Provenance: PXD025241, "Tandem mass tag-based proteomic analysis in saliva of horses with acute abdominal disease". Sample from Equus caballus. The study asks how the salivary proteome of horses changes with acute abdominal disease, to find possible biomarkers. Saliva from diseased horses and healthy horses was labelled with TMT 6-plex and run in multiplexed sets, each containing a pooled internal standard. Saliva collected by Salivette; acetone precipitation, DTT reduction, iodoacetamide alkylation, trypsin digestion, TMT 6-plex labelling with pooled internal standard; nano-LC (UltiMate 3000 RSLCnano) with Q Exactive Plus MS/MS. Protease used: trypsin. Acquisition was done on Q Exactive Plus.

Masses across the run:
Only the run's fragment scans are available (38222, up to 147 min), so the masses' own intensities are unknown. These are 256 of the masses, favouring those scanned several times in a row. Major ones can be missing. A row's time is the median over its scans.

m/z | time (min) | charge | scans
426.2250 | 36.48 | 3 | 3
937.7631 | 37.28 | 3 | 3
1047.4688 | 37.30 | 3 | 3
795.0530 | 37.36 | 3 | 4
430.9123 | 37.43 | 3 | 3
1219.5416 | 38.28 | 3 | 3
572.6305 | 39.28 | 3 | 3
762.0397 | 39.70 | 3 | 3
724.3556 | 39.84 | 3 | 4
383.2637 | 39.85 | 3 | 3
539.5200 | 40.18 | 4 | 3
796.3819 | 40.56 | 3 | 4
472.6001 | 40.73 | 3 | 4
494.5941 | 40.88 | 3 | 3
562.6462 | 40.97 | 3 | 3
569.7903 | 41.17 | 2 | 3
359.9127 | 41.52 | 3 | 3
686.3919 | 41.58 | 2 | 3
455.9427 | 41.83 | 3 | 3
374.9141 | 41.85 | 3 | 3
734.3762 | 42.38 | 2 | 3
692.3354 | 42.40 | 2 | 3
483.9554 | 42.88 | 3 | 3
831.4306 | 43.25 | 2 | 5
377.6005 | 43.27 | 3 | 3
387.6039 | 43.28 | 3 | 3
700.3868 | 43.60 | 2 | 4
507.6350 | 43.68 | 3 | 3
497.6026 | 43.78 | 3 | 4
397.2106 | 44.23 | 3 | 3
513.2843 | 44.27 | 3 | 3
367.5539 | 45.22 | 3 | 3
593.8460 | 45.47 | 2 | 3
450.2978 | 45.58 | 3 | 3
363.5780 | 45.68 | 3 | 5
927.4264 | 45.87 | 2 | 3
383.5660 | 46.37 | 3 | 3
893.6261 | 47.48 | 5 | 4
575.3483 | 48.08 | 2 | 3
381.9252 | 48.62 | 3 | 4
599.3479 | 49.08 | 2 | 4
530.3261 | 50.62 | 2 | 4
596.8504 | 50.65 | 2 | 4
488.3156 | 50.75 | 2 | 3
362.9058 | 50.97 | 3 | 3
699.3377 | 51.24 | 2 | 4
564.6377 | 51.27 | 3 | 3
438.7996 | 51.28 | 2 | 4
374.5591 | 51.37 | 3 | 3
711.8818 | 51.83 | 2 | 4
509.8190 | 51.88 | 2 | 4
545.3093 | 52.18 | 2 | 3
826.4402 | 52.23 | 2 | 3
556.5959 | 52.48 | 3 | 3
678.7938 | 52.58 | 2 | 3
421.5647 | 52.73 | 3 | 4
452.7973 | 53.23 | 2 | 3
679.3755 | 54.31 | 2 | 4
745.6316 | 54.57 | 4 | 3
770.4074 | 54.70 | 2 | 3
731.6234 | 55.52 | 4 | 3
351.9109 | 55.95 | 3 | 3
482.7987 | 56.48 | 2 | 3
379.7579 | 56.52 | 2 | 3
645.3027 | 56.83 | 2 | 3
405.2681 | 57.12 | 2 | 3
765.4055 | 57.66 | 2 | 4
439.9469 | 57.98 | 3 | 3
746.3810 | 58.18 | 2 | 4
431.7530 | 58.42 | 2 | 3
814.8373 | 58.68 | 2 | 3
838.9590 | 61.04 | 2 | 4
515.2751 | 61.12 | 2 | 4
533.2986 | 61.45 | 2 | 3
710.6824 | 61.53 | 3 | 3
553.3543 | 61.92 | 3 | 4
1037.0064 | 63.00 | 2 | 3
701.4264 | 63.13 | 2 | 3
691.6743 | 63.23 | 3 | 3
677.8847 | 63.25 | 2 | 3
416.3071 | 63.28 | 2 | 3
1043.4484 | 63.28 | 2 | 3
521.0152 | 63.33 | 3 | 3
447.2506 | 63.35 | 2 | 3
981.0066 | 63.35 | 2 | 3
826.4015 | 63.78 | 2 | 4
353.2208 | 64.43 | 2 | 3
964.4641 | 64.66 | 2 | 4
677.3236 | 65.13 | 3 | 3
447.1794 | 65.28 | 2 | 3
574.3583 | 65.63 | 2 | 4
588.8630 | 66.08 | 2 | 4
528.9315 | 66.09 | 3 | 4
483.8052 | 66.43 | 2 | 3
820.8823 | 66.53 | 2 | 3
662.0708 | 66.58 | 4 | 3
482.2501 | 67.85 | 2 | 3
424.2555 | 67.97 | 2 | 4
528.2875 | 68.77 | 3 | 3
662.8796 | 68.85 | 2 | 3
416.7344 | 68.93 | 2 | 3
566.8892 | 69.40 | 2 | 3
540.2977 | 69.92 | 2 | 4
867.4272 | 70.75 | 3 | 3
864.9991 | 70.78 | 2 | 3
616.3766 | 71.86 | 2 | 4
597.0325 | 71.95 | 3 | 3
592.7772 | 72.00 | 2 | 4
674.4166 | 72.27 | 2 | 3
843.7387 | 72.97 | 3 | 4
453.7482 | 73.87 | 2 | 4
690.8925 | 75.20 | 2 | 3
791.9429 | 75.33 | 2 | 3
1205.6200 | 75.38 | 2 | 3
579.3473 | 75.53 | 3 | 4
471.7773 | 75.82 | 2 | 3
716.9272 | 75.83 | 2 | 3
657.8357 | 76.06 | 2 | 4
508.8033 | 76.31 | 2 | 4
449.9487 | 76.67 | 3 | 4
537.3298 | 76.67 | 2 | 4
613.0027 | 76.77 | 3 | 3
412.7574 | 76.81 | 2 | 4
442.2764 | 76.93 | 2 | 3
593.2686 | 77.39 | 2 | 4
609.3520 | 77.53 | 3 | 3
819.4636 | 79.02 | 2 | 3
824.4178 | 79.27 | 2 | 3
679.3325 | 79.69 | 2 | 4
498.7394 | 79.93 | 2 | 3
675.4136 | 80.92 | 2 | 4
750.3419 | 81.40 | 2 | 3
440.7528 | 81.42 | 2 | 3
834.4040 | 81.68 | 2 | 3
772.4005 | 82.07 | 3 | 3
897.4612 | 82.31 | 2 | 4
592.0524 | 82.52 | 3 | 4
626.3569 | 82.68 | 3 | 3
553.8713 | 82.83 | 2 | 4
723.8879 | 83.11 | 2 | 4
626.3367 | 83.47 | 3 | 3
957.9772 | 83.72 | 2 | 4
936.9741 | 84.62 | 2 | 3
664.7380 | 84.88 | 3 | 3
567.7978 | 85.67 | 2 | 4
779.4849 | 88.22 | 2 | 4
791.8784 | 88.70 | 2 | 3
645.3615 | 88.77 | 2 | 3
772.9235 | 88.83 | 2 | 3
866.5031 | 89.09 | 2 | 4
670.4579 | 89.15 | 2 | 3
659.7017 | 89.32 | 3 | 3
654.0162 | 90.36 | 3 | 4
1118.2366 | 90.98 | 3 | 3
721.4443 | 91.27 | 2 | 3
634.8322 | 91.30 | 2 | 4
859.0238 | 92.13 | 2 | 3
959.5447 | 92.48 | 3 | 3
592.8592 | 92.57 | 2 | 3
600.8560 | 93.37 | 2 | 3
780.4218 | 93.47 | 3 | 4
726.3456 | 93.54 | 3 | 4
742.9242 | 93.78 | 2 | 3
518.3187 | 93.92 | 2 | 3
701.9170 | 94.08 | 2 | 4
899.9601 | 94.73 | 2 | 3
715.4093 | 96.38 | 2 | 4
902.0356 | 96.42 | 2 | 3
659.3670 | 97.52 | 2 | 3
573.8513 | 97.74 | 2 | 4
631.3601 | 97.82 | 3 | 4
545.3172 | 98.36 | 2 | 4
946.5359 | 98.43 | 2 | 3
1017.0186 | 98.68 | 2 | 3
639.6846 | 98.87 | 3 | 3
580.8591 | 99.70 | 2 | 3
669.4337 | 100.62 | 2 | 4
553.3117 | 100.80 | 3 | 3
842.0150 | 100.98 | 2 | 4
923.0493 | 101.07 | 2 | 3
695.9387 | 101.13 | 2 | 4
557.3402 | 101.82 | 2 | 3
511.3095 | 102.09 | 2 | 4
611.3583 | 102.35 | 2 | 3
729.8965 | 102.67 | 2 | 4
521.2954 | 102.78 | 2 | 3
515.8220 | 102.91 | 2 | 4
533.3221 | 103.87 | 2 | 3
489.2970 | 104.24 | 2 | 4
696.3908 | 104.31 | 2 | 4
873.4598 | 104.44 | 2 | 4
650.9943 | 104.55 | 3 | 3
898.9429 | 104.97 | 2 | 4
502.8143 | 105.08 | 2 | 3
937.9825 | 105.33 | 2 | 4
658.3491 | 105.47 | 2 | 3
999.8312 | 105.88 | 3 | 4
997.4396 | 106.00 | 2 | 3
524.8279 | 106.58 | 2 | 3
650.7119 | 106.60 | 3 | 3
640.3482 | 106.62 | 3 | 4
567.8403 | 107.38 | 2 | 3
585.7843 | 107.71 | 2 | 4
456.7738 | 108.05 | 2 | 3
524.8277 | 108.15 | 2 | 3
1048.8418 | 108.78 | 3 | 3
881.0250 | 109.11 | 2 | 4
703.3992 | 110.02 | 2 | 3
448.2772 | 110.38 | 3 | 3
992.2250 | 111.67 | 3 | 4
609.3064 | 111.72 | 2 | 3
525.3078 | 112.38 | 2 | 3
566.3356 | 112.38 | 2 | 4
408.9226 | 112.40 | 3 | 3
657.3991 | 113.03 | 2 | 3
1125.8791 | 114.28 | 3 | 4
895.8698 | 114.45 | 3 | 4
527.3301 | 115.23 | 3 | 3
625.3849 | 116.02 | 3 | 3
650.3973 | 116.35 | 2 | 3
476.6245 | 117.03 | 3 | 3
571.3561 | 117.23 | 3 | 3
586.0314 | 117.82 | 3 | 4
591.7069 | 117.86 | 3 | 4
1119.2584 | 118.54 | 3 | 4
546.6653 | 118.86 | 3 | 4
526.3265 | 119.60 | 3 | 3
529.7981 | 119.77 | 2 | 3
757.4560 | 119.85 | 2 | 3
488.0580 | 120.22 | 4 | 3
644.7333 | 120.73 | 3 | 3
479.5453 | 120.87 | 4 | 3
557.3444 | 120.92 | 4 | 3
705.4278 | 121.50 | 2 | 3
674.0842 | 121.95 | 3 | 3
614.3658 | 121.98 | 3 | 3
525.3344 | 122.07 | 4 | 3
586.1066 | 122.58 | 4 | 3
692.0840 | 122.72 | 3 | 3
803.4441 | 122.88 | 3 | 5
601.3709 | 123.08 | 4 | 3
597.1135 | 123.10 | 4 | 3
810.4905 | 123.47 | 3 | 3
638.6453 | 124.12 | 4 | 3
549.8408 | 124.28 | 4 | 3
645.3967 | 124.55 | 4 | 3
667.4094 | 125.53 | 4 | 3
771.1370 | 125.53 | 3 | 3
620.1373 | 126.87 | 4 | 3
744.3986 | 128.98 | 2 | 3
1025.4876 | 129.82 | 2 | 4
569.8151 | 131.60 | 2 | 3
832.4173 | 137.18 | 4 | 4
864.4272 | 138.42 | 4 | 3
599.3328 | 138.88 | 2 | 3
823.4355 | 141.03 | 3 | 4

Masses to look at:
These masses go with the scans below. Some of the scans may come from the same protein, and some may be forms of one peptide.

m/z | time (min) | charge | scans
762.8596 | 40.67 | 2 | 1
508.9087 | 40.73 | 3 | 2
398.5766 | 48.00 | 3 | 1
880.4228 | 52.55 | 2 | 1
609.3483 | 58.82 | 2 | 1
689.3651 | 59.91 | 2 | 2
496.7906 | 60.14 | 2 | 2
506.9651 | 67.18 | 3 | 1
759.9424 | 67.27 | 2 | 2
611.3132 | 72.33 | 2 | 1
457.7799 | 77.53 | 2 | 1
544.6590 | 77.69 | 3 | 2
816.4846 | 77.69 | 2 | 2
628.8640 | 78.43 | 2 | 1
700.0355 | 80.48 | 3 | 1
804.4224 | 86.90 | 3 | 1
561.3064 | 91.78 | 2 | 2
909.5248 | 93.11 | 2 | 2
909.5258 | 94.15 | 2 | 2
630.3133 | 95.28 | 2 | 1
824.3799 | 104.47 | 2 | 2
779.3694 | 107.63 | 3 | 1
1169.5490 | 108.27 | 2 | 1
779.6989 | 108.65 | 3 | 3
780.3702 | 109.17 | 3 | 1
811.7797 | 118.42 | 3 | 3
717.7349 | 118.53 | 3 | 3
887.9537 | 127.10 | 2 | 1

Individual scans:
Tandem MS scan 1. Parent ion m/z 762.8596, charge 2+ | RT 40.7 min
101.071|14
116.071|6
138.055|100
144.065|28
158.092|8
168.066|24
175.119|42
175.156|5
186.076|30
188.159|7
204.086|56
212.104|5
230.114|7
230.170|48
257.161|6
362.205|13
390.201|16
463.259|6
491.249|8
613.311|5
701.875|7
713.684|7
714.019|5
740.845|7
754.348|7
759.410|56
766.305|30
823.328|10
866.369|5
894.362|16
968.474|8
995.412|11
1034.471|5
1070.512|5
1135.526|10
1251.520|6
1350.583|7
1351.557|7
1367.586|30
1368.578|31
Labelled peaks:
175.119 → y1
759.410 → y7
1034.471 → y9
390.201 → b1
491.249 → b2
766.305 → b4
823.328 → b5
894.362 → b6
995.412 → b7
1251.520 → b9
158.092 → y1-NH3
257.161 → y2-NH3
362.205 → a1
866.369 → a6
754.348 → p-NH3++
212.104 → internal-GAT-H2O
230.114 → internal-GAT
101.071 → immonium Q
230.170 → whole tag
Likeliest peptide: (+229.16)-C(+57.02)TC(+57.02)DGATQQVR (prob. 99%)
Source protein: Fc gamma binding protein (FCGBP, A0A3Q2I7S8)

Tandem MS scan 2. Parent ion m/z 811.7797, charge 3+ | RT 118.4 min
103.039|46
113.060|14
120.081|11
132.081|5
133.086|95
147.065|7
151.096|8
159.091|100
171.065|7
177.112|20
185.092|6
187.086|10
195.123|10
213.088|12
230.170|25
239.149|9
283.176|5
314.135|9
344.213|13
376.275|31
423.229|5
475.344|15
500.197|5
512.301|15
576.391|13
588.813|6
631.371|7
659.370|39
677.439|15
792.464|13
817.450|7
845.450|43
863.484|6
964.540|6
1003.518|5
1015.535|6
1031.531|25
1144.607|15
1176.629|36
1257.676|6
Labelled peaks:
376.275 → y1
475.344 → y2
576.391 → y3
677.439 → y4
792.464 → y5
964.540 → y7
1176.629 → y9
588.813 → y9++
344.213 → b1
512.301 → b3
659.370 → b4
845.450 → b5
1031.531 → b6
1144.607 → b7
631.371 → a4
817.450 → a5
185.092 → internal-PD-CO
213.088 → internal-PD
314.135 → internal-PDT
500.197 → internal-PDTAD
120.081 → immonium F
159.091 → immonium W
230.170 → whole tag
Likeliest peptide: (+229.16)-NPAFWWLIPDTADTTVK(+229.16) (prob. 99%)
Source protein: Deoxyribonuclease-1 (DNASE1, Q4AEE3)

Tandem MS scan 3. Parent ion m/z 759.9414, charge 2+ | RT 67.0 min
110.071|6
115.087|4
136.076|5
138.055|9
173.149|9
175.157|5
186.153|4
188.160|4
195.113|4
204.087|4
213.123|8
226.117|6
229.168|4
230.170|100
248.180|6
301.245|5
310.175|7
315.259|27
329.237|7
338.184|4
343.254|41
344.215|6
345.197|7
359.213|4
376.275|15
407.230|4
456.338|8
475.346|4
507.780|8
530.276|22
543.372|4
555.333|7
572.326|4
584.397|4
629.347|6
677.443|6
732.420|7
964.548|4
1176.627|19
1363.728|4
Relative to scan 2, the neutral mass is about 914.45 Da lighter. Shared peaks include scan 2's y1, y2, y4, y7 and y9.
Labelled peaks:
376.275 → y1
475.346 → y2
677.443 → y4
964.548 → y7
1176.627 → y9
343.254 → b1
555.333 → b3
315.259 → a1
230.170 → whole tag
Likeliest peptide: (+229.16)-IPDTADTTVK(+229.16) (prob. 99%)
Source protein: Deoxyribonuclease-1 (DNASE1, Q4AEE3)

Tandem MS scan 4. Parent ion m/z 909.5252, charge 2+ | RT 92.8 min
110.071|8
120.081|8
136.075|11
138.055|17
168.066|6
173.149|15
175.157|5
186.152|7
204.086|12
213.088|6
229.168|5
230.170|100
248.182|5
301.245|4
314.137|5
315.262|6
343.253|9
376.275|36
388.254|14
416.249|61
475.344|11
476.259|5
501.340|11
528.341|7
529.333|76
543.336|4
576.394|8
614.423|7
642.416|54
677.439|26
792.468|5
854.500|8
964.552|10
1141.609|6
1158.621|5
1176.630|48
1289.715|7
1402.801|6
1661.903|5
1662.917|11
Against scan 3, the neutral mass is about 299.17 Da heavier. Shared peaks include that scan's y1, y2, y4, y7 and y9. Moved by the same mass: scan 3's b1 to 642.416 (b3 here), b3 to 854.500 (b5 here).
Labelled peaks:
376.275 → y1
475.344 → y2
576.394 → y3
677.439 → y4
792.468 → y5
964.552 → y7
1176.630 → y9
1289.715 → y10
1402.801 → y11
416.249 → b1
529.333 → b2
642.416 → b3
854.500 → b5
1141.609 → b8
1158.621 → y9-H2O
388.254 → a1
501.340 → a2
614.423 → a3
213.088 → internal-PD
314.137 → internal-PDT
230.170 → whole tag
Likeliest peptide: (+229.16)-WLIPDTADTTVK(+229.16) (prob. 99%)
Source protein: Deoxyribonuclease-1 (DNASE1, Q4AEE3)

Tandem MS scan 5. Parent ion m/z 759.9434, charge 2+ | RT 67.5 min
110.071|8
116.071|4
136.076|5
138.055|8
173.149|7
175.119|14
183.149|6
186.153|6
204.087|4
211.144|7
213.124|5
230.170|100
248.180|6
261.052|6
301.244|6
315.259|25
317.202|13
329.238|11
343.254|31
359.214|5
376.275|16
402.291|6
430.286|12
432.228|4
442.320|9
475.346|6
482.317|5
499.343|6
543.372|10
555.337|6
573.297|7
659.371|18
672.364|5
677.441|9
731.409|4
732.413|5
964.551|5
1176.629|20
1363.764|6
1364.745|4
Same precursor as scan 3. Shared peaks include that scan's b1, b3, y1, y2, y4, y7 and y9.
Labelled peaks:
376.275 → y1
475.346 → y2
677.441 → y4
964.551 → y7
1176.629 → y9
343.254 → b1
555.337 → b3
315.259 → a1
230.170 → whole tag
Likeliest peptide: (+229.16)-IPDTADTTVK(+229.16) (prob. 99%)
Source protein: Deoxyribonuclease-1 (DNASE1, Q4AEE3)

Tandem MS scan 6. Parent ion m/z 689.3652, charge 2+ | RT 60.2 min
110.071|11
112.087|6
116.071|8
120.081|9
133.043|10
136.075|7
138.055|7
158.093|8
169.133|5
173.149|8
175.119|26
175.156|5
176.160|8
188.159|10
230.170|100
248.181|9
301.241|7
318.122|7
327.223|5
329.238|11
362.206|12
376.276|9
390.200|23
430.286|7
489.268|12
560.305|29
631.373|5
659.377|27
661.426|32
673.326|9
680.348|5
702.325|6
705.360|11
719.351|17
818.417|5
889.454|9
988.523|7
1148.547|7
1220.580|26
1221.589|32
Labelled peaks:
175.119 → y1
719.351 → y6
818.417 → y7
889.454 → y8
988.523 → y9
390.200 → b1
489.268 → b2
560.305 → b3
659.377 → b4
158.093 → y1-NH3
318.122 → y2-NH3
702.325 → y6-NH3
362.206 → a1
112.087 → immonium R-NH3
133.043 → immonium C(cam)
230.170 → whole tag
Likeliest peptide: (+229.16)-C(+57.02)VAVPVSTC(+57.02)R (prob. 99%)
Source protein: Fc gamma binding protein (FCGBP, A0A3Q2I7S8)

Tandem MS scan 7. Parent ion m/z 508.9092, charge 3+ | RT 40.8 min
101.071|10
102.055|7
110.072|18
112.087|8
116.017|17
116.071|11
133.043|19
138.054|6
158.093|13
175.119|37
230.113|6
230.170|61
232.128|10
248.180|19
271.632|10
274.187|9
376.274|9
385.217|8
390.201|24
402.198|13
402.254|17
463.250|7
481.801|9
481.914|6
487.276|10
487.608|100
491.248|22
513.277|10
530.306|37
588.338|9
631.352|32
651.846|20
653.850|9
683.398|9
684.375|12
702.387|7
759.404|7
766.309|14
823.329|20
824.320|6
Same neutral mass as scan 1, at another charge and at about the same time. Shared peaks include that scan's b1, b2, b4, b5, y1 and y7.
Labelled peaks:
175.119 → y1
274.187 → y2
530.306 → y4
631.352 → y5
702.387 → y6
759.404 → y7
390.201 → b1
491.248 → b2
766.309 → b4
823.329 → b5
158.093 → y1-NH3
385.217 → y3-NH3
513.277 → y4-NH3
684.375 → y6-H2O
463.250 → a2
230.113 → internal-GAT
101.071 → immonium Q
112.087 → immonium R-NH3
133.043 → immonium C(cam)
230.170 → whole tag
Likeliest peptide: (+229.16)-C(+57.02)TC(+57.02)DGATQQVR (prob. 99%)
Source protein: Fc gamma binding protein (FCGBP, A0A3Q2I7S8)

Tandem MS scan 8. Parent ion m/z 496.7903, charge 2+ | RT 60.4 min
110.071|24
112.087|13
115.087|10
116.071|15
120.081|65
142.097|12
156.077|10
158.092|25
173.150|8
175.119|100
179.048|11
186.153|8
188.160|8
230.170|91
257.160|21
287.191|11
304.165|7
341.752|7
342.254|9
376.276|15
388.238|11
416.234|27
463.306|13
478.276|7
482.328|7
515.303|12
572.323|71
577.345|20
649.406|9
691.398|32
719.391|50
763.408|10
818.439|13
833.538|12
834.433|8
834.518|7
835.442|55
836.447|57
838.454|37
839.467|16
Labelled peaks:
175.119 → y1
478.276 → y4
577.345 → y5
287.191 → b1
416.234 → b2
515.303 → b3
572.323 → b4
719.391 → b5
158.092 → y1-NH3
257.160 → y2-NH3
388.238 → a2
691.398 → a5
304.165 → internal-VGF
112.087 → immonium R-NH3
120.081 → immonium F
230.170 → whole tag
Likeliest peptide: (+229.16)-GEVGFVR (prob. 99%)
Source protein: Fc gamma binding protein (FCGBP, A0A3Q2I7S8)

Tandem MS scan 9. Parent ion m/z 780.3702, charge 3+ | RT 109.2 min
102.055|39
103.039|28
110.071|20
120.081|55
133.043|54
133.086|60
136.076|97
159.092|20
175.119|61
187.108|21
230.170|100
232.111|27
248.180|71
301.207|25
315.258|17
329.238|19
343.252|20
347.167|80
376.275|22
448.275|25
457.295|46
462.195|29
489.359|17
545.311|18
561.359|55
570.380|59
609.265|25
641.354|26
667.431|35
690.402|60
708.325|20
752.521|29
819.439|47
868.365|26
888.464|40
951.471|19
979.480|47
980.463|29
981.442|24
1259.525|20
Labelled peaks:
175.119 → y1
347.167 → y3
462.195 → y4
609.265 → y5
708.325 → y6
868.365 → y7
981.442 → y8
1259.525 → y10
301.207 → b1
448.275 → b2
561.359 → b3
690.402 → b4
819.439 → b5
979.480 → b6
102.055 → immonium E
120.081 → immonium F
133.043 → immonium C(cam)
136.076 → immonium Y
230.170 → whole tag
Likeliest peptide: (+229.16)-AFLEEC(+57.02)VYDLC(+57.02)VFN(+0.98)GDR picked at isotope +2 (prob. 90%)
Source protein: Fc gamma binding protein (FCGBP, A0A3Q2I7S8)

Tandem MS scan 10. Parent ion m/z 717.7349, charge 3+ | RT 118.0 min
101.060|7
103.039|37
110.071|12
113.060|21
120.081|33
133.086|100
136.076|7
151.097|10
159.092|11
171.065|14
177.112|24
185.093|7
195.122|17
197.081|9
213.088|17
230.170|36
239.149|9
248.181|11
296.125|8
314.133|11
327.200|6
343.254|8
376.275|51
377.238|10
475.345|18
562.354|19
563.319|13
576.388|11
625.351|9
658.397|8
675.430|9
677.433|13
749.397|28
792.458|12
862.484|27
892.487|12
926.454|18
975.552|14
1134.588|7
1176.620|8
Relative to scan 2, the neutral mass is about 282.13 Da lighter. The peaks in common include that scan's y1, y2, y3, y4, y5 and y9. Shifted by that mass: scan 2's b4 to 377.238 (b1 here), b5 to 563.319 (b2 here), b6 to 749.397 (b3 here), b7 to 862.484 (b4 here).
Labelled peaks:
376.275 → y1
475.345 → y2
576.388 → y3
677.433 → y4
792.458 → y5
1176.620 → y9
377.238 → b1
563.319 → b2
749.397 → b3
862.484 → b4
975.552 → b5
296.125 → internal-PDT-H2O
314.133 → internal-PDT
120.081 → immonium F
159.092 → immonium W
230.170 → whole tag
Likeliest peptide: (+229.16)-FWWLIPDTADTTVK(+229.16) (prob. 99%)
Source protein: Deoxyribonuclease-1 (DNASE1, Q4AEE3)

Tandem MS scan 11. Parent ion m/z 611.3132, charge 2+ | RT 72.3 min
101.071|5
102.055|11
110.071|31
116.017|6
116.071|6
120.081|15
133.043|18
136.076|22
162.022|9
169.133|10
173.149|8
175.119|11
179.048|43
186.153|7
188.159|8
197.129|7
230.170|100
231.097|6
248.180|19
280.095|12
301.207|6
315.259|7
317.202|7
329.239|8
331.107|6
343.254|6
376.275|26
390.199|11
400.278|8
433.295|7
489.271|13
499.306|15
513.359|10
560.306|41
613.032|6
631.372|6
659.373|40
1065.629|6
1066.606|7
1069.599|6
Relative to scan 6, this peptide measures about 156.10 Da lighter. The peaks in common include scan 6's b1, b2, b3 and b4.
Labelled peaks:
179.048 → y1
280.095 → y2
390.199 → b1
489.271 → b2
560.306 → b3
659.373 → b4
133.043 → immonium C(cam)
230.170 → whole tag
Likeliest peptide: (+229.16)-C(+57.02)VAVPVSTC(+57.02) (prob. 99%)
Source protein: Fc gamma binding protein (FCGBP, A0A3Q2I7S8)

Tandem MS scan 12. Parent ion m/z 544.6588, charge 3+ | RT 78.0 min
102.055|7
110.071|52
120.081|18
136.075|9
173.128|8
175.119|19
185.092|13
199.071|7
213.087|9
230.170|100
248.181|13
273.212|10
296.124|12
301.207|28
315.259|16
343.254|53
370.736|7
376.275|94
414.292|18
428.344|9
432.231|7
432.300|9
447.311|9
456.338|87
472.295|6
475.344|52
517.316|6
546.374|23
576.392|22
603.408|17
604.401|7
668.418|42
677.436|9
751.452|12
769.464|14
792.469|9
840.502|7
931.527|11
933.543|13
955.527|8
Compared with scan 5, the neutral mass is about 113.08 Da heavier. Recurring here: that scan's b1, y1, y2 and y4. Moved by the same mass: scan 5's b3 to 668.418 (b4 here).
Labelled peaks:
376.275 → y1
475.344 → y2
576.392 → y3
677.436 → y4
792.469 → y5
343.254 → b1
456.338 → b2
668.418 → b4
769.464 → b5
840.502 → b6
955.527 → b7
751.452 → b5-H2O
315.259 → a1
428.344 → a2
185.092 → internal-PD-CO
213.087 → internal-PD
230.170 → whole tag
Likeliest peptide: (+229.16)-LIPDTADTTVK(+229.16) (prob. 99%)
Source protein: Deoxyribonuclease-1 (DNASE1, Q4AEE3)

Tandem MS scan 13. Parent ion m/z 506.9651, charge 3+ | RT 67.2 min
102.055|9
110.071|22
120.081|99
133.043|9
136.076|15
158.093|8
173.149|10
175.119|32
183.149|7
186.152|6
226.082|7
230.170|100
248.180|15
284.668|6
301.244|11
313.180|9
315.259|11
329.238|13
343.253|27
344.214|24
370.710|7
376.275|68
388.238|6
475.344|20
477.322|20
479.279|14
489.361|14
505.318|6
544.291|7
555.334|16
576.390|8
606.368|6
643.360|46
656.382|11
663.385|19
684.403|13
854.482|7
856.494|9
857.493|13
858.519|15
Same neutral mass as scan 5, in a different charge state and at about the same time. Recurring here: that scan's b1, b3, y1 and y2.
Labelled peaks:
376.275 → y1
475.344 → y2
576.390 → y3
343.253 → b1
555.334 → b3
656.382 → b4
315.259 → a1
230.170 → whole tag
Likeliest peptide: (+229.16)-IPDTADTTVK(+229.16) (prob. 99%)
Source protein: Deoxyribonuclease-1 (DNASE1, Q4AEE3)

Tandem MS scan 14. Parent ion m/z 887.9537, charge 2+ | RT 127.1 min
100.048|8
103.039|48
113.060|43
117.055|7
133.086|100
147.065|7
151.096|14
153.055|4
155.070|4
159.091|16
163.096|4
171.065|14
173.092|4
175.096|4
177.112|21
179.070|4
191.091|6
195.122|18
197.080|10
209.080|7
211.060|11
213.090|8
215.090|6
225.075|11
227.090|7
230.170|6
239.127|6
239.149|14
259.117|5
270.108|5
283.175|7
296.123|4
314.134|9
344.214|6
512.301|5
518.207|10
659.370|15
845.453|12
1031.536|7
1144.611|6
Against scan 2, the neutral mass is about 658.42 Da lighter. Shared peaks include scan 2's b1, b3, b4, b5, b6 and b7. Shifted by that mass: that scan's y9 to 518.207 (y5 here).
Labelled peaks:
518.207 → y5
344.214 → b1
512.301 → b3
659.370 → b4
845.453 → b5
1031.536 → b6
1144.611 → b7
159.091 → immonium W
230.170 → whole tag
Likeliest peptide: (+229.16)-NPAFWWLIPDTAD (prob. 99%)
Source protein: Deoxyribonuclease-1 (DNASE1, Q4AEE3)

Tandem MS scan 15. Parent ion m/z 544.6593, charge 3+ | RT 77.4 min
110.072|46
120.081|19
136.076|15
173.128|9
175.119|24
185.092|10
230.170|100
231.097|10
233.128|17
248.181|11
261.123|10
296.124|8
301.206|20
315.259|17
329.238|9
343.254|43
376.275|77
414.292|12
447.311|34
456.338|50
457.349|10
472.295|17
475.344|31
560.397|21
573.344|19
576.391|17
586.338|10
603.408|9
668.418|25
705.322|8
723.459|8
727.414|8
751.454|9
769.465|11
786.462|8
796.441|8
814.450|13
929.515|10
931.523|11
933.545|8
Same precursor as scan 12. Shared peaks include scan 12's b1, b2, b4, b5, y1, y2 and y3.
Labelled peaks:
376.275 → y1
475.344 → y2
576.391 → y3
343.254 → b1
456.338 → b2
668.418 → b4
769.465 → b5
751.454 → b5-H2O
315.259 → a1
230.170 → whole tag
Likeliest peptide: (+229.16)-LIPDTADTTVK(+229.16) (prob. 99%)
Source protein: Deoxyribonuclease-1 (DNASE1, Q4AEE3)

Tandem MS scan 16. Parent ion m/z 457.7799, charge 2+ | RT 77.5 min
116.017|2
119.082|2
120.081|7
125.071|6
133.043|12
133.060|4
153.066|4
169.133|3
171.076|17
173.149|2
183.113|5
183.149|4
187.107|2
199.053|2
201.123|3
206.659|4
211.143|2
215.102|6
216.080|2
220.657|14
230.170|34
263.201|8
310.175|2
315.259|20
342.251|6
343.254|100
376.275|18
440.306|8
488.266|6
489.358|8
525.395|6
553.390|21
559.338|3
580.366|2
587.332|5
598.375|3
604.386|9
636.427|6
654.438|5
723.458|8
Labelled peaks:
133.060 → y1
343.254 → b1
440.306 → b2
598.375 → b4
580.366 → b4-H2O
315.259 → a1
230.170 → whole tag
Likeliest peptide: (+229.16)-LPASLAN (prob. 95%)
Source protein: Fc gamma binding protein (FCGBP, A0A3Q2I7S8)

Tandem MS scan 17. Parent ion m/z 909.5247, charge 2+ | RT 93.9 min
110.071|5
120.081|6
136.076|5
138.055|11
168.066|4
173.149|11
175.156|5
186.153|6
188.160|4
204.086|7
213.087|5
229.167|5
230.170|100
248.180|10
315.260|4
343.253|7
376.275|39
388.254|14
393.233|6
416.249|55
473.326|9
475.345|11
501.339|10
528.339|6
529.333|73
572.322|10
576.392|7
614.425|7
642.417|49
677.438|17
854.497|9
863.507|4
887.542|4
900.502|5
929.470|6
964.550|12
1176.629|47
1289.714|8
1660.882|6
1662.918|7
Same precursor as scan 4. The peaks in common include scan 4's b5, y1, y2, y3, y4, y7, y9 and y10.
Labelled peaks:
376.275 → y1
475.345 → y2
576.392 → y3
677.438 → y4
863.507 → y6
964.550 → y7
1176.629 → y9
1289.714 → y10
416.249 → b1
529.333 → b2
642.417 → b3
854.497 → b5
388.254 → a1
501.339 → a2
614.425 → a3
213.087 → internal-PD
230.170 → whole tag
Likeliest peptide: (+229.16)-WLIPDTADTTVK(+229.16) (prob. 99%)
Source protein: Deoxyribonuclease-1 (DNASE1, Q4AEE3)

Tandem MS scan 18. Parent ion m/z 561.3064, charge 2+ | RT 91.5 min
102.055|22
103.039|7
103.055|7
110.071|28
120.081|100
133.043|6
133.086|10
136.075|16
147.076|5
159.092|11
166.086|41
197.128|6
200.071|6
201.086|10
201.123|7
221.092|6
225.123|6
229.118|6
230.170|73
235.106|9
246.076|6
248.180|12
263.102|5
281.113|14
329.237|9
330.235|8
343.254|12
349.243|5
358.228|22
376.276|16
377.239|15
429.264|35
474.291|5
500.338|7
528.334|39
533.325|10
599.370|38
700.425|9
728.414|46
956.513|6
Labelled peaks:
166.086 → y1
281.113 → y2
358.228 → b1
429.264 → b2
528.334 → b3
599.370 → b4
728.414 → b5
263.102 → y2-H2O
330.235 → a1
500.338 → a3
201.086 → internal-AE
201.123 → internal-LD-CO
229.118 → internal-LD
102.055 → immonium E
120.081 → immonium F
230.170 → whole tag
Likeliest peptide: (+229.16)-QAVAELDF (prob. 99%)
Source protein: Fc gamma binding protein (FCGBP, A0A3Q2I7S8)

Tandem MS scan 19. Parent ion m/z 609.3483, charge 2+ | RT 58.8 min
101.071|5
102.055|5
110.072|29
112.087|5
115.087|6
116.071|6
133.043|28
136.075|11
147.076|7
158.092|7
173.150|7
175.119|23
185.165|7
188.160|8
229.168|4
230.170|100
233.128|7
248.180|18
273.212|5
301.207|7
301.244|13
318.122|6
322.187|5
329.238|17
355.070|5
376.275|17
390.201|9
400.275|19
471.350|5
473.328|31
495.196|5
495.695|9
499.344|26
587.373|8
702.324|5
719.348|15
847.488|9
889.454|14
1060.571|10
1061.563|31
Against scan 6, this peptide measures about 160.03 Da lighter. The peaks in common include that scan's y1, y6 and y8. Shifted by that mass: scan 6's b2 to 329.238 (b1 here), b3 to 400.275 (b2 here), b4 to 499.344 (b3 here).
Labelled peaks:
175.119 → y1
719.348 → y6
889.454 → y8
329.238 → b1
400.275 → b2
499.344 → b3
158.092 → y1-NH3
318.122 → y2-NH3
702.324 → y6-NH3
301.244 → a1
471.350 → a3
112.087 → immonium R-NH3
133.043 → immonium C(cam)
230.170 → whole tag
Likeliest peptide: (+229.16)-VAVPVSTC(+57.02)R (prob. 98%)
Source protein: Fc gamma binding protein (FCGBP, A0A3Q2I7S8)

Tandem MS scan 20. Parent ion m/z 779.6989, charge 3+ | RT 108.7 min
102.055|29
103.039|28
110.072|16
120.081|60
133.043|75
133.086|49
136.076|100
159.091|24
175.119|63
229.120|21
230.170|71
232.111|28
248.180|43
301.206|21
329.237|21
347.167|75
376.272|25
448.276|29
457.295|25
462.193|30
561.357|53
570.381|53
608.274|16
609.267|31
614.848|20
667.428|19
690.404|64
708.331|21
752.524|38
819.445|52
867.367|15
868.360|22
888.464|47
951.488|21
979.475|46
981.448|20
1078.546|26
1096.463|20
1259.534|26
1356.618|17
Labelled peaks:
175.119 → y1
347.167 → y3
462.193 → y4
609.267 → y5
708.331 → y6
868.360 → y7
981.448 → y8
1096.463 → y9
1259.534 → y10
301.206 → b1
448.276 → b2
561.357 → b3
690.404 → b4
819.445 → b5
979.475 → b6
1078.546 → b7
229.120 → internal-DL
102.055 → immonium E
120.081 → immonium F
133.043 → immonium C(cam)
136.076 → immonium Y
230.170 → whole tag
Likeliest peptide: (+229.16)-AFLEEC(+57.02)VYDLC(+57.02)VFN(+0.98)GDR (prob. 99%)
Source protein: Fc gamma binding protein (FCGBP, A0A3Q2I7S8)

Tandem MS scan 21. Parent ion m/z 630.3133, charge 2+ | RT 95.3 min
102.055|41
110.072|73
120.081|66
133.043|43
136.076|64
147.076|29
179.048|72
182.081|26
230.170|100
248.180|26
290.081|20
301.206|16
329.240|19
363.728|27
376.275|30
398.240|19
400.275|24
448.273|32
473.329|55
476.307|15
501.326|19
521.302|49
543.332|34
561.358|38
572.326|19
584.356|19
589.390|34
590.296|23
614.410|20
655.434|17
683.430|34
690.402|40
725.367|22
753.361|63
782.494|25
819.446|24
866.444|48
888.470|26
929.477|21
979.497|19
Relative to scan 20, this peptide measures about 1077.46 Da lighter. Recurring here: that scan's b1, b2, b3, b4 and b5.
Labelled peaks:
182.081 → y1
301.206 → b1
448.273 → b2
561.358 → b3
690.402 → b4
819.446 → b5
102.055 → immonium E
120.081 → immonium F
133.043 → immonium C(cam)
136.076 → immonium Y
230.170 → whole tag
Likeliest peptide: (+229.16)-AFLEEC(+57.02)VY (prob. 98%)
Source protein: Fc gamma binding protein (FCGBP, A0A3Q2I7S8)

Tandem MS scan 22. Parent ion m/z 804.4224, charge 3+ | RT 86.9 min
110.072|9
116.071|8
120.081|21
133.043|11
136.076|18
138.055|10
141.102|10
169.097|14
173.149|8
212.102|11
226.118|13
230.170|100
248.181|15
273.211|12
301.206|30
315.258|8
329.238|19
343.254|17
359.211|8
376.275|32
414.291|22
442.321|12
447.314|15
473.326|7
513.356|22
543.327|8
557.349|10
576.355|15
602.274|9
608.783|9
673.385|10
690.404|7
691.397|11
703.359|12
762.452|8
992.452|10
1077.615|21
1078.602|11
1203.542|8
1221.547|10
Labelled peaks:
376.275 → y1
447.314 → y2
576.355 → y3
762.452 → y5
1077.615 → y8
301.206 → b1
543.327 → b3
703.359 → b4
992.452 → b7
1221.547 → b9
1203.542 → b9-H2O
273.211 → a1
120.081 → immonium F
133.043 → immonium C(cam)
230.170 → whole tag
Likeliest peptide: (+229.16)-AELC(+57.02)SSDQTLPAFSVEAK(+229.16) (prob. 98%)
Source protein: Fc gamma binding protein (FCGBP, A0A3Q2I7S8)

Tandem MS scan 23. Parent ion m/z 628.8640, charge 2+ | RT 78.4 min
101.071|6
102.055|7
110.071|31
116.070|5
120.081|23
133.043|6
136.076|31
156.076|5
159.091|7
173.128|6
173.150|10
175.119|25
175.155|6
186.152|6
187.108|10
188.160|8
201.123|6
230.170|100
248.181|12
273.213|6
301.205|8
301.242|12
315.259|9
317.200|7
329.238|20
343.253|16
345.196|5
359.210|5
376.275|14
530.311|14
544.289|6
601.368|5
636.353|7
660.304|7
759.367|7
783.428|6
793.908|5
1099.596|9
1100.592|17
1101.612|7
Labelled peaks:
175.119 → y1
317.200 → b1
636.353 → b4
783.428 → b5
120.081 → immonium F
136.076 → immonium Y
230.170 → whole tag
Likeliest peptide: (+229.16)-SYVGFVTVR (prob. 70%); alternatively another sequence or form (prob. 30%)
Source protein: Fc gamma binding protein (FCGBP, A0A3Q2I7S8), if the peptide is right

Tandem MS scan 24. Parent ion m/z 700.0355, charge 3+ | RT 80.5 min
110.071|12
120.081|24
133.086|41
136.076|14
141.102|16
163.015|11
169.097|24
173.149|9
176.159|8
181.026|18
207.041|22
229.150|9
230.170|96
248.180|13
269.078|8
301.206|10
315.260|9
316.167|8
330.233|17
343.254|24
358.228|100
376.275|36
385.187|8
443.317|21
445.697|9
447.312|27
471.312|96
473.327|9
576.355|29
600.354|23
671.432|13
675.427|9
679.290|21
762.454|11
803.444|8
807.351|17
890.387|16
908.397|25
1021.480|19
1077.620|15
Compared with scan 22, this peptide measures about 313.16 Da lighter. Recurring here: that scan's y1, y2, y3, y5 and y8. Shifted by that mass: that scan's b7 to 679.290 (b4 here), b9 to 908.397 (b6 here).
Labelled peaks:
376.275 → y1
447.312 → y2
576.355 → y3
675.427 → y4
762.454 → y5
1077.620 → y8
679.290 → b4
807.351 → b5
908.397 → b6
1021.480 → b7
890.387 → b6-H2O
316.167 → internal-PAF
120.081 → immonium F
230.170 → whole tag
Likeliest peptide: (+229.16)-C(+57.02)SSDQTLPAFSVEAK(+229.16) (prob. 99%)
Source protein: Fc gamma binding protein (FCGBP, A0A3Q2I7S8)

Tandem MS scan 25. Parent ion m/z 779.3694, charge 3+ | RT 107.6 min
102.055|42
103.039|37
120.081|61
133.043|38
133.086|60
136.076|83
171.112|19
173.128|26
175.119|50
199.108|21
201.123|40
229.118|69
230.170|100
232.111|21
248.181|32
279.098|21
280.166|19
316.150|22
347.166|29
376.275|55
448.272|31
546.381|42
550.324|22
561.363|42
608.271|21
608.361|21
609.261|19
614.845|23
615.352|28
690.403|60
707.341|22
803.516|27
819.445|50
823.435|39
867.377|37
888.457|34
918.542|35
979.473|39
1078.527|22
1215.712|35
Relative to scan 20, this peptide measures about 0.99 Da lighter. Recurring here: that scan's b2, b3, b4, b5, b6, b7, y1 and y3. Moved by the same mass: that scan's y5 to 608.271, y6 to 707.341, y7 to 867.377.
Labelled peaks:
175.119 → y1
347.166 → y3
608.271 → y5
707.341 → y6
867.377 → y7
448.272 → b2
561.363 → b3
690.403 → b4
819.445 → b5
979.473 → b6
1078.527 → b7
102.055 → immonium E
120.081 → immonium F
133.043 → immonium C(cam)
136.076 → immonium Y
230.170 → whole tag
Likeliest peptide: (+229.16)-AFLEEC(+57.02)VYDLC(+57.02)VFNGDR (prob. 99%)
Source protein: Fc gamma binding protein (FCGBP, A0A3Q2I7S8)

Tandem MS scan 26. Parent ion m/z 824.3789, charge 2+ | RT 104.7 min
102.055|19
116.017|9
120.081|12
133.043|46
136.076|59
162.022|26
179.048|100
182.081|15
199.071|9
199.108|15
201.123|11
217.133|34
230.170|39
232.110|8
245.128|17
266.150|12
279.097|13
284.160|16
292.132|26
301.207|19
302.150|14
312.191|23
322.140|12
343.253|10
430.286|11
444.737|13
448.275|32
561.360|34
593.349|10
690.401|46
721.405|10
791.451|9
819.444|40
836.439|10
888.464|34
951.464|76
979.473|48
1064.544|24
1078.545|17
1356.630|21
Compared with scan 21, the neutral mass is about 388.13 Da heavier. Shared peaks include that scan's b1, b2, b3, b4 and b5.
Labelled peaks:
179.048 → y1
292.132 → y2
301.207 → b1
448.275 → b2
561.360 → b3
690.401 → b4
819.444 → b5
979.473 → b6
1078.545 → b7
1356.630 → b9
791.451 → a5
279.097 → internal-YD
102.055 → immonium E
120.081 → immonium F
133.043 → immonium C(cam)
136.076 → immonium Y
230.170 → whole tag
Likeliest peptide: (+229.16)-AFLEEC(+57.02)VYDLC(+57.02) (prob. 90%)
Source protein: Fc gamma binding protein (FCGBP, A0A3Q2I7S8)

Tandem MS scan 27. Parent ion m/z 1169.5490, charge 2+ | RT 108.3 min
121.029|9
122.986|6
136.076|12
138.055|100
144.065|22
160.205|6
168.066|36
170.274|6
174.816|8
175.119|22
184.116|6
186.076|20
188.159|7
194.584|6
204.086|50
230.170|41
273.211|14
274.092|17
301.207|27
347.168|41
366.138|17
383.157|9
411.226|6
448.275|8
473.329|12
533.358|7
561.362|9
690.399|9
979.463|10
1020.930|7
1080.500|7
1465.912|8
Labelled peaks:
175.119 → y1
347.168 → y3
301.207 → b1
448.275 → b2
561.362 → b3
690.399 → b4
979.463 → b6
273.211 → a1
533.358 → a3
136.076 → immonium Y
230.170 → whole tag
Likeliest peptide: (+229.16)-AFLEEC(+57.02)VYDLC(+57.02)VFN(+0.98)GDR picked at isotope +1 (prob. 60%); alternatively (+229.16)-AFLEEC(+57.02)VYDLC(+57.02)VFNGDR picked at isotope +2 (prob. 15%); alternatively another sequence or form (prob. 25%)
Source protein: Fc gamma binding protein (FCGBP, A0A3Q2I7S8), if the peptide is right

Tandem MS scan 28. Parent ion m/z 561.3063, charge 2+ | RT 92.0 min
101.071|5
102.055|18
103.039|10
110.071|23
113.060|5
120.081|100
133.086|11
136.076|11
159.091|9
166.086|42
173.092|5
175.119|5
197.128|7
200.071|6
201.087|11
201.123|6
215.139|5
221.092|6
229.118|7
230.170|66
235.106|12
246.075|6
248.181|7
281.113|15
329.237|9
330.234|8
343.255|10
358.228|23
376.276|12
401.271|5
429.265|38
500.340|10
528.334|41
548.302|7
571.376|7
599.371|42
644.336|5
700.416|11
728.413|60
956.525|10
Same precursor as scan 18. Recurring here: that scan's b1, b2, b3, b4, b5, y1 and y2.
Labelled peaks:
166.086 → y1
281.113 → y2
358.228 → b1
429.265 → b2
528.334 → b3
599.371 → b4
728.413 → b5
956.525 → b7
330.234 → a1
401.271 → a2
500.340 → a3
571.376 → a4
700.416 → a5
173.092 → internal-AE-CO
201.087 → internal-AE
201.123 → internal-LD-CO
229.118 → internal-LD
101.071 → immonium Q
102.055 → immonium E
120.081 → immonium F
230.170 → whole tag
Likeliest peptide: (+229.16)-QAVAELDF (prob. 99%)
Source protein: Fc gamma binding protein (FCGBP, A0A3Q2I7S8)

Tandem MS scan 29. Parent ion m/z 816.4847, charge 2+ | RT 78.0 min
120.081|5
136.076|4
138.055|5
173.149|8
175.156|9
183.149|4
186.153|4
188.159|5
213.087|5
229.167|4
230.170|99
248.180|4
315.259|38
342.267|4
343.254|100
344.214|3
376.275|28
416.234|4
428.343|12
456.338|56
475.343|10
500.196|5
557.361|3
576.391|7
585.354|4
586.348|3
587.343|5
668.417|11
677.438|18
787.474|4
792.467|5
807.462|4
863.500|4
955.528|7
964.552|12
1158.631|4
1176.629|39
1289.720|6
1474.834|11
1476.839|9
The same neutral mass as scan 12, at another charge and at about the same time. Shared peaks include that scan's b2, b4, b7, y1, y2, y3, y4 and y5.
Labelled peaks:
376.275 → y1
475.343 → y2
576.391 → y3
677.438 → y4
792.467 → y5
863.500 → y6
964.552 → y7
1176.629 → y9
1289.720 → y10
343.254 → b1
456.338 → b2
668.417 → b4
955.528 → b7
315.259 → a1
428.343 → a2
213.087 → internal-PD
500.196 → internal-PDTAD
230.170 → whole tag
Likeliest peptide: (+229.16)-LIPDTADTTVK(+229.16) (prob. 99%)
Source protein: Deoxyribonuclease-1 (DNASE1, Q4AEE3)

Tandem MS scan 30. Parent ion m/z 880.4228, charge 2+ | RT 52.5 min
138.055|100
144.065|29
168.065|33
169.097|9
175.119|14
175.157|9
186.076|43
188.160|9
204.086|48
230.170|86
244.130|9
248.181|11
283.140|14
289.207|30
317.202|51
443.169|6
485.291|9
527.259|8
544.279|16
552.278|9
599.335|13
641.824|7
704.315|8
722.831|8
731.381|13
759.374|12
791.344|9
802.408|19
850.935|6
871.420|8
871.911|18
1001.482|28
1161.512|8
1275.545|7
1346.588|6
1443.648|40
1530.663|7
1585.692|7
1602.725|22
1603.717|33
Labelled peaks:
175.119 → y1
544.279 → y5
704.315 → y6
791.344 → y7
1001.482 → y9
1161.512 → y10
1275.545 → y11
1346.588 → y12
1443.648 → y13
317.202 → b1
485.291 → b3
599.335 → b4
527.259 → y5-NH3
289.207 → a1
871.420 → p-H2O++
871.911 → p-NH3++
283.140 → internal-PAN
443.169 → internal-PANC(+57.02)
230.170 → whole tag
Likeliest peptide: (+229.16)-SPANC(+57.02)PLSC(+57.02)PANSR (prob. 99%)
Source protein: Fc gamma binding protein (FCGBP, A0A3Q2I7S8)

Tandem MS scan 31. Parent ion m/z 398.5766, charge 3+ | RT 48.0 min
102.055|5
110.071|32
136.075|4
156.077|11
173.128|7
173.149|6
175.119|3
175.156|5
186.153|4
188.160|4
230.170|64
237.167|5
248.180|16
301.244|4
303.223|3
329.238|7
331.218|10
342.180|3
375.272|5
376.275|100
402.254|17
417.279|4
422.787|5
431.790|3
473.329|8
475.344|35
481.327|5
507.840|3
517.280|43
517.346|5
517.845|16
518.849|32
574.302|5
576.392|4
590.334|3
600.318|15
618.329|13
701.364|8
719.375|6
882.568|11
Compared with scan 13, this peptide measures about 325.17 Da lighter. Shared peaks include that scan's y1, y2 and y3. Shifted by that mass: that scan's b4 to 331.218 (b1 here).
Labelled peaks:
376.275 → y1
475.344 → y2
576.392 → y3
331.218 → b1
402.254 → b2
517.280 → b3
618.329 → b4
719.375 → b5
600.318 → b4-H2O
701.364 → b5-H2O
303.223 → a1
590.334 → a4
230.170 → whole tag
Likeliest peptide: (+229.16)-TADTTVK(+229.16) (prob. 99%)
Source protein: Deoxyribonuclease-1 (DNASE1, Q4AEE3)

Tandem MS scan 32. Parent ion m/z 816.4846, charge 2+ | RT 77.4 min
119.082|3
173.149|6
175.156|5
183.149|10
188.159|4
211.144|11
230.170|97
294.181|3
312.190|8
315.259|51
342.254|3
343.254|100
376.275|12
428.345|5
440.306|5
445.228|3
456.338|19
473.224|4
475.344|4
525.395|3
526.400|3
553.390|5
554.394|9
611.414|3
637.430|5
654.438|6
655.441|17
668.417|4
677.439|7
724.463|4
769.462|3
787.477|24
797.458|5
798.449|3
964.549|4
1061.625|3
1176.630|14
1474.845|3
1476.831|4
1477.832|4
Same neutral mass as scan 12, in a different charge state. Recurring here: scan 12's b1, b2, b4, b5, y1, y2 and y4.
Labelled peaks:
376.275 → y1
475.344 → y2
677.439 → y4
964.549 → y7
1176.630 → y9
343.254 → b1
456.338 → b2
553.390 → b3
668.417 → b4
769.462 → b5
315.259 → a1
428.345 → a2
525.395 → a3
183.149 → internal-IP-CO
211.144 → internal-IP
230.170 → whole tag
Likeliest peptide: (+229.16)-LIPDTADTTVK(+229.16) (prob. 99%)
Source protein: Deoxyribonuclease-1 (DNASE1, Q4AEE3)

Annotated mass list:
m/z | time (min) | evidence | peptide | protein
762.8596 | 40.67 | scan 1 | (+229.16)-C(+57.02)TC(+57.02)DGATQQVR | FCGBP
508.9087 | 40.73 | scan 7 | (+229.16)-C(+57.02)TC(+57.02)DGATQQVR | FCGBP
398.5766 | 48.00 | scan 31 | (+229.16)-TADTTVK(+229.16) | DNASE1
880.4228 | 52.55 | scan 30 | (+229.16)-SPANC(+57.02)PLSC(+57.02)PANSR | FCGBP
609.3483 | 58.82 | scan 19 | (+229.16)-VAVPVSTC(+57.02)R | FCGBP
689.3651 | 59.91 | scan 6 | (+229.16)-C(+57.02)VAVPVSTC(+57.02)R | FCGBP
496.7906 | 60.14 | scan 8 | (+229.16)-GEVGFVR | FCGBP
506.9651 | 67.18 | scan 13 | (+229.16)-IPDTADTTVK(+229.16) | DNASE1
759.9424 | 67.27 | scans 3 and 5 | (+229.16)-IPDTADTTVK(+229.16) | DNASE1
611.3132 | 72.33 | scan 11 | (+229.16)-C(+57.02)VAVPVSTC(+57.02) | FCGBP
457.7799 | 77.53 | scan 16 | (+229.16)-LPASLAN | FCGBP
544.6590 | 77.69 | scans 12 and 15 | (+229.16)-LIPDTADTTVK(+229.16) | DNASE1
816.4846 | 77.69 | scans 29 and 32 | (+229.16)-LIPDTADTTVK(+229.16) | DNASE1
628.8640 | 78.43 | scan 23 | (+229.16)-SYVGFVTVR (uncertain) | FCGBP, if the peptide is right
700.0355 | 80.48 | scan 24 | (+229.16)-C(+57.02)SSDQTLPAFSVEAK(+229.16) | FCGBP
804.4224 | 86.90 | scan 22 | (+229.16)-AELC(+57.02)SSDQTLPAFSVEAK(+229.16) | FCGBP
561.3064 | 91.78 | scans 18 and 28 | (+229.16)-QAVAELDF | FCGBP
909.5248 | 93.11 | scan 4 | (+229.16)-WLIPDTADTTVK(+229.16) | DNASE1
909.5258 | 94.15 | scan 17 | (+229.16)-WLIPDTADTTVK(+229.16) | DNASE1
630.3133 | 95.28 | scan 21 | (+229.16)-AFLEEC(+57.02)VY | FCGBP
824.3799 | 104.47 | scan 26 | (+229.16)-AFLEEC(+57.02)VYDLC(+57.02) | FCGBP
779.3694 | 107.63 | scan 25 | (+229.16)-AFLEEC(+57.02)VYDLC(+57.02)VFNGDR | FCGBP
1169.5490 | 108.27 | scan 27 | (+229.16)-AFLEEC(+57.02)VYDLC(+57.02)VFN(+0.98)GDR picked at isotope +1 (uncertain) | FCGBP, if the peptide is right
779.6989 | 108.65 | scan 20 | (+229.16)-AFLEEC(+57.02)VYDLC(+57.02)VFN(+0.98)GDR | FCGBP
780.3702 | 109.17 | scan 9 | (+229.16)-AFLEEC(+57.02)VYDLC(+57.02)VFN(+0.98)GDR picked at isotope +2 | FCGBP
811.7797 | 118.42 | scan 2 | (+229.16)-NPAFWWLIPDTADTTVK(+229.16) | DNASE1
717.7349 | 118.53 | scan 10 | (+229.16)-FWWLIPDTADTTVK(+229.16) | DNASE1
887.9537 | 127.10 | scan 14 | (+229.16)-NPAFWWLIPDTAD | DNASE1

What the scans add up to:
- Scans 1, 6, 7, 8, 9, 11, 16, 18, 19, 20, 21, 22, 24, 25, 26, 28 and 30: 13 peptides of Fc gamma binding protein (FCGBP, A0A3Q2I7S8). These scans cover residues 167-176, 202-219, 248-254, 262-268, 279-286, 398-414, 440-453 and 527-537 of its 2702 residues. Scans 23 and 27 may belong here too.
- Scans 2, 3, 4, 5, 10, 12, 13, 14, 15, 17, 29, 31 and 32: 7 peptides of Deoxyribonuclease-1 (DNASE1, Q4AEE3). These scans cover residues 211-227 of its 282 residues.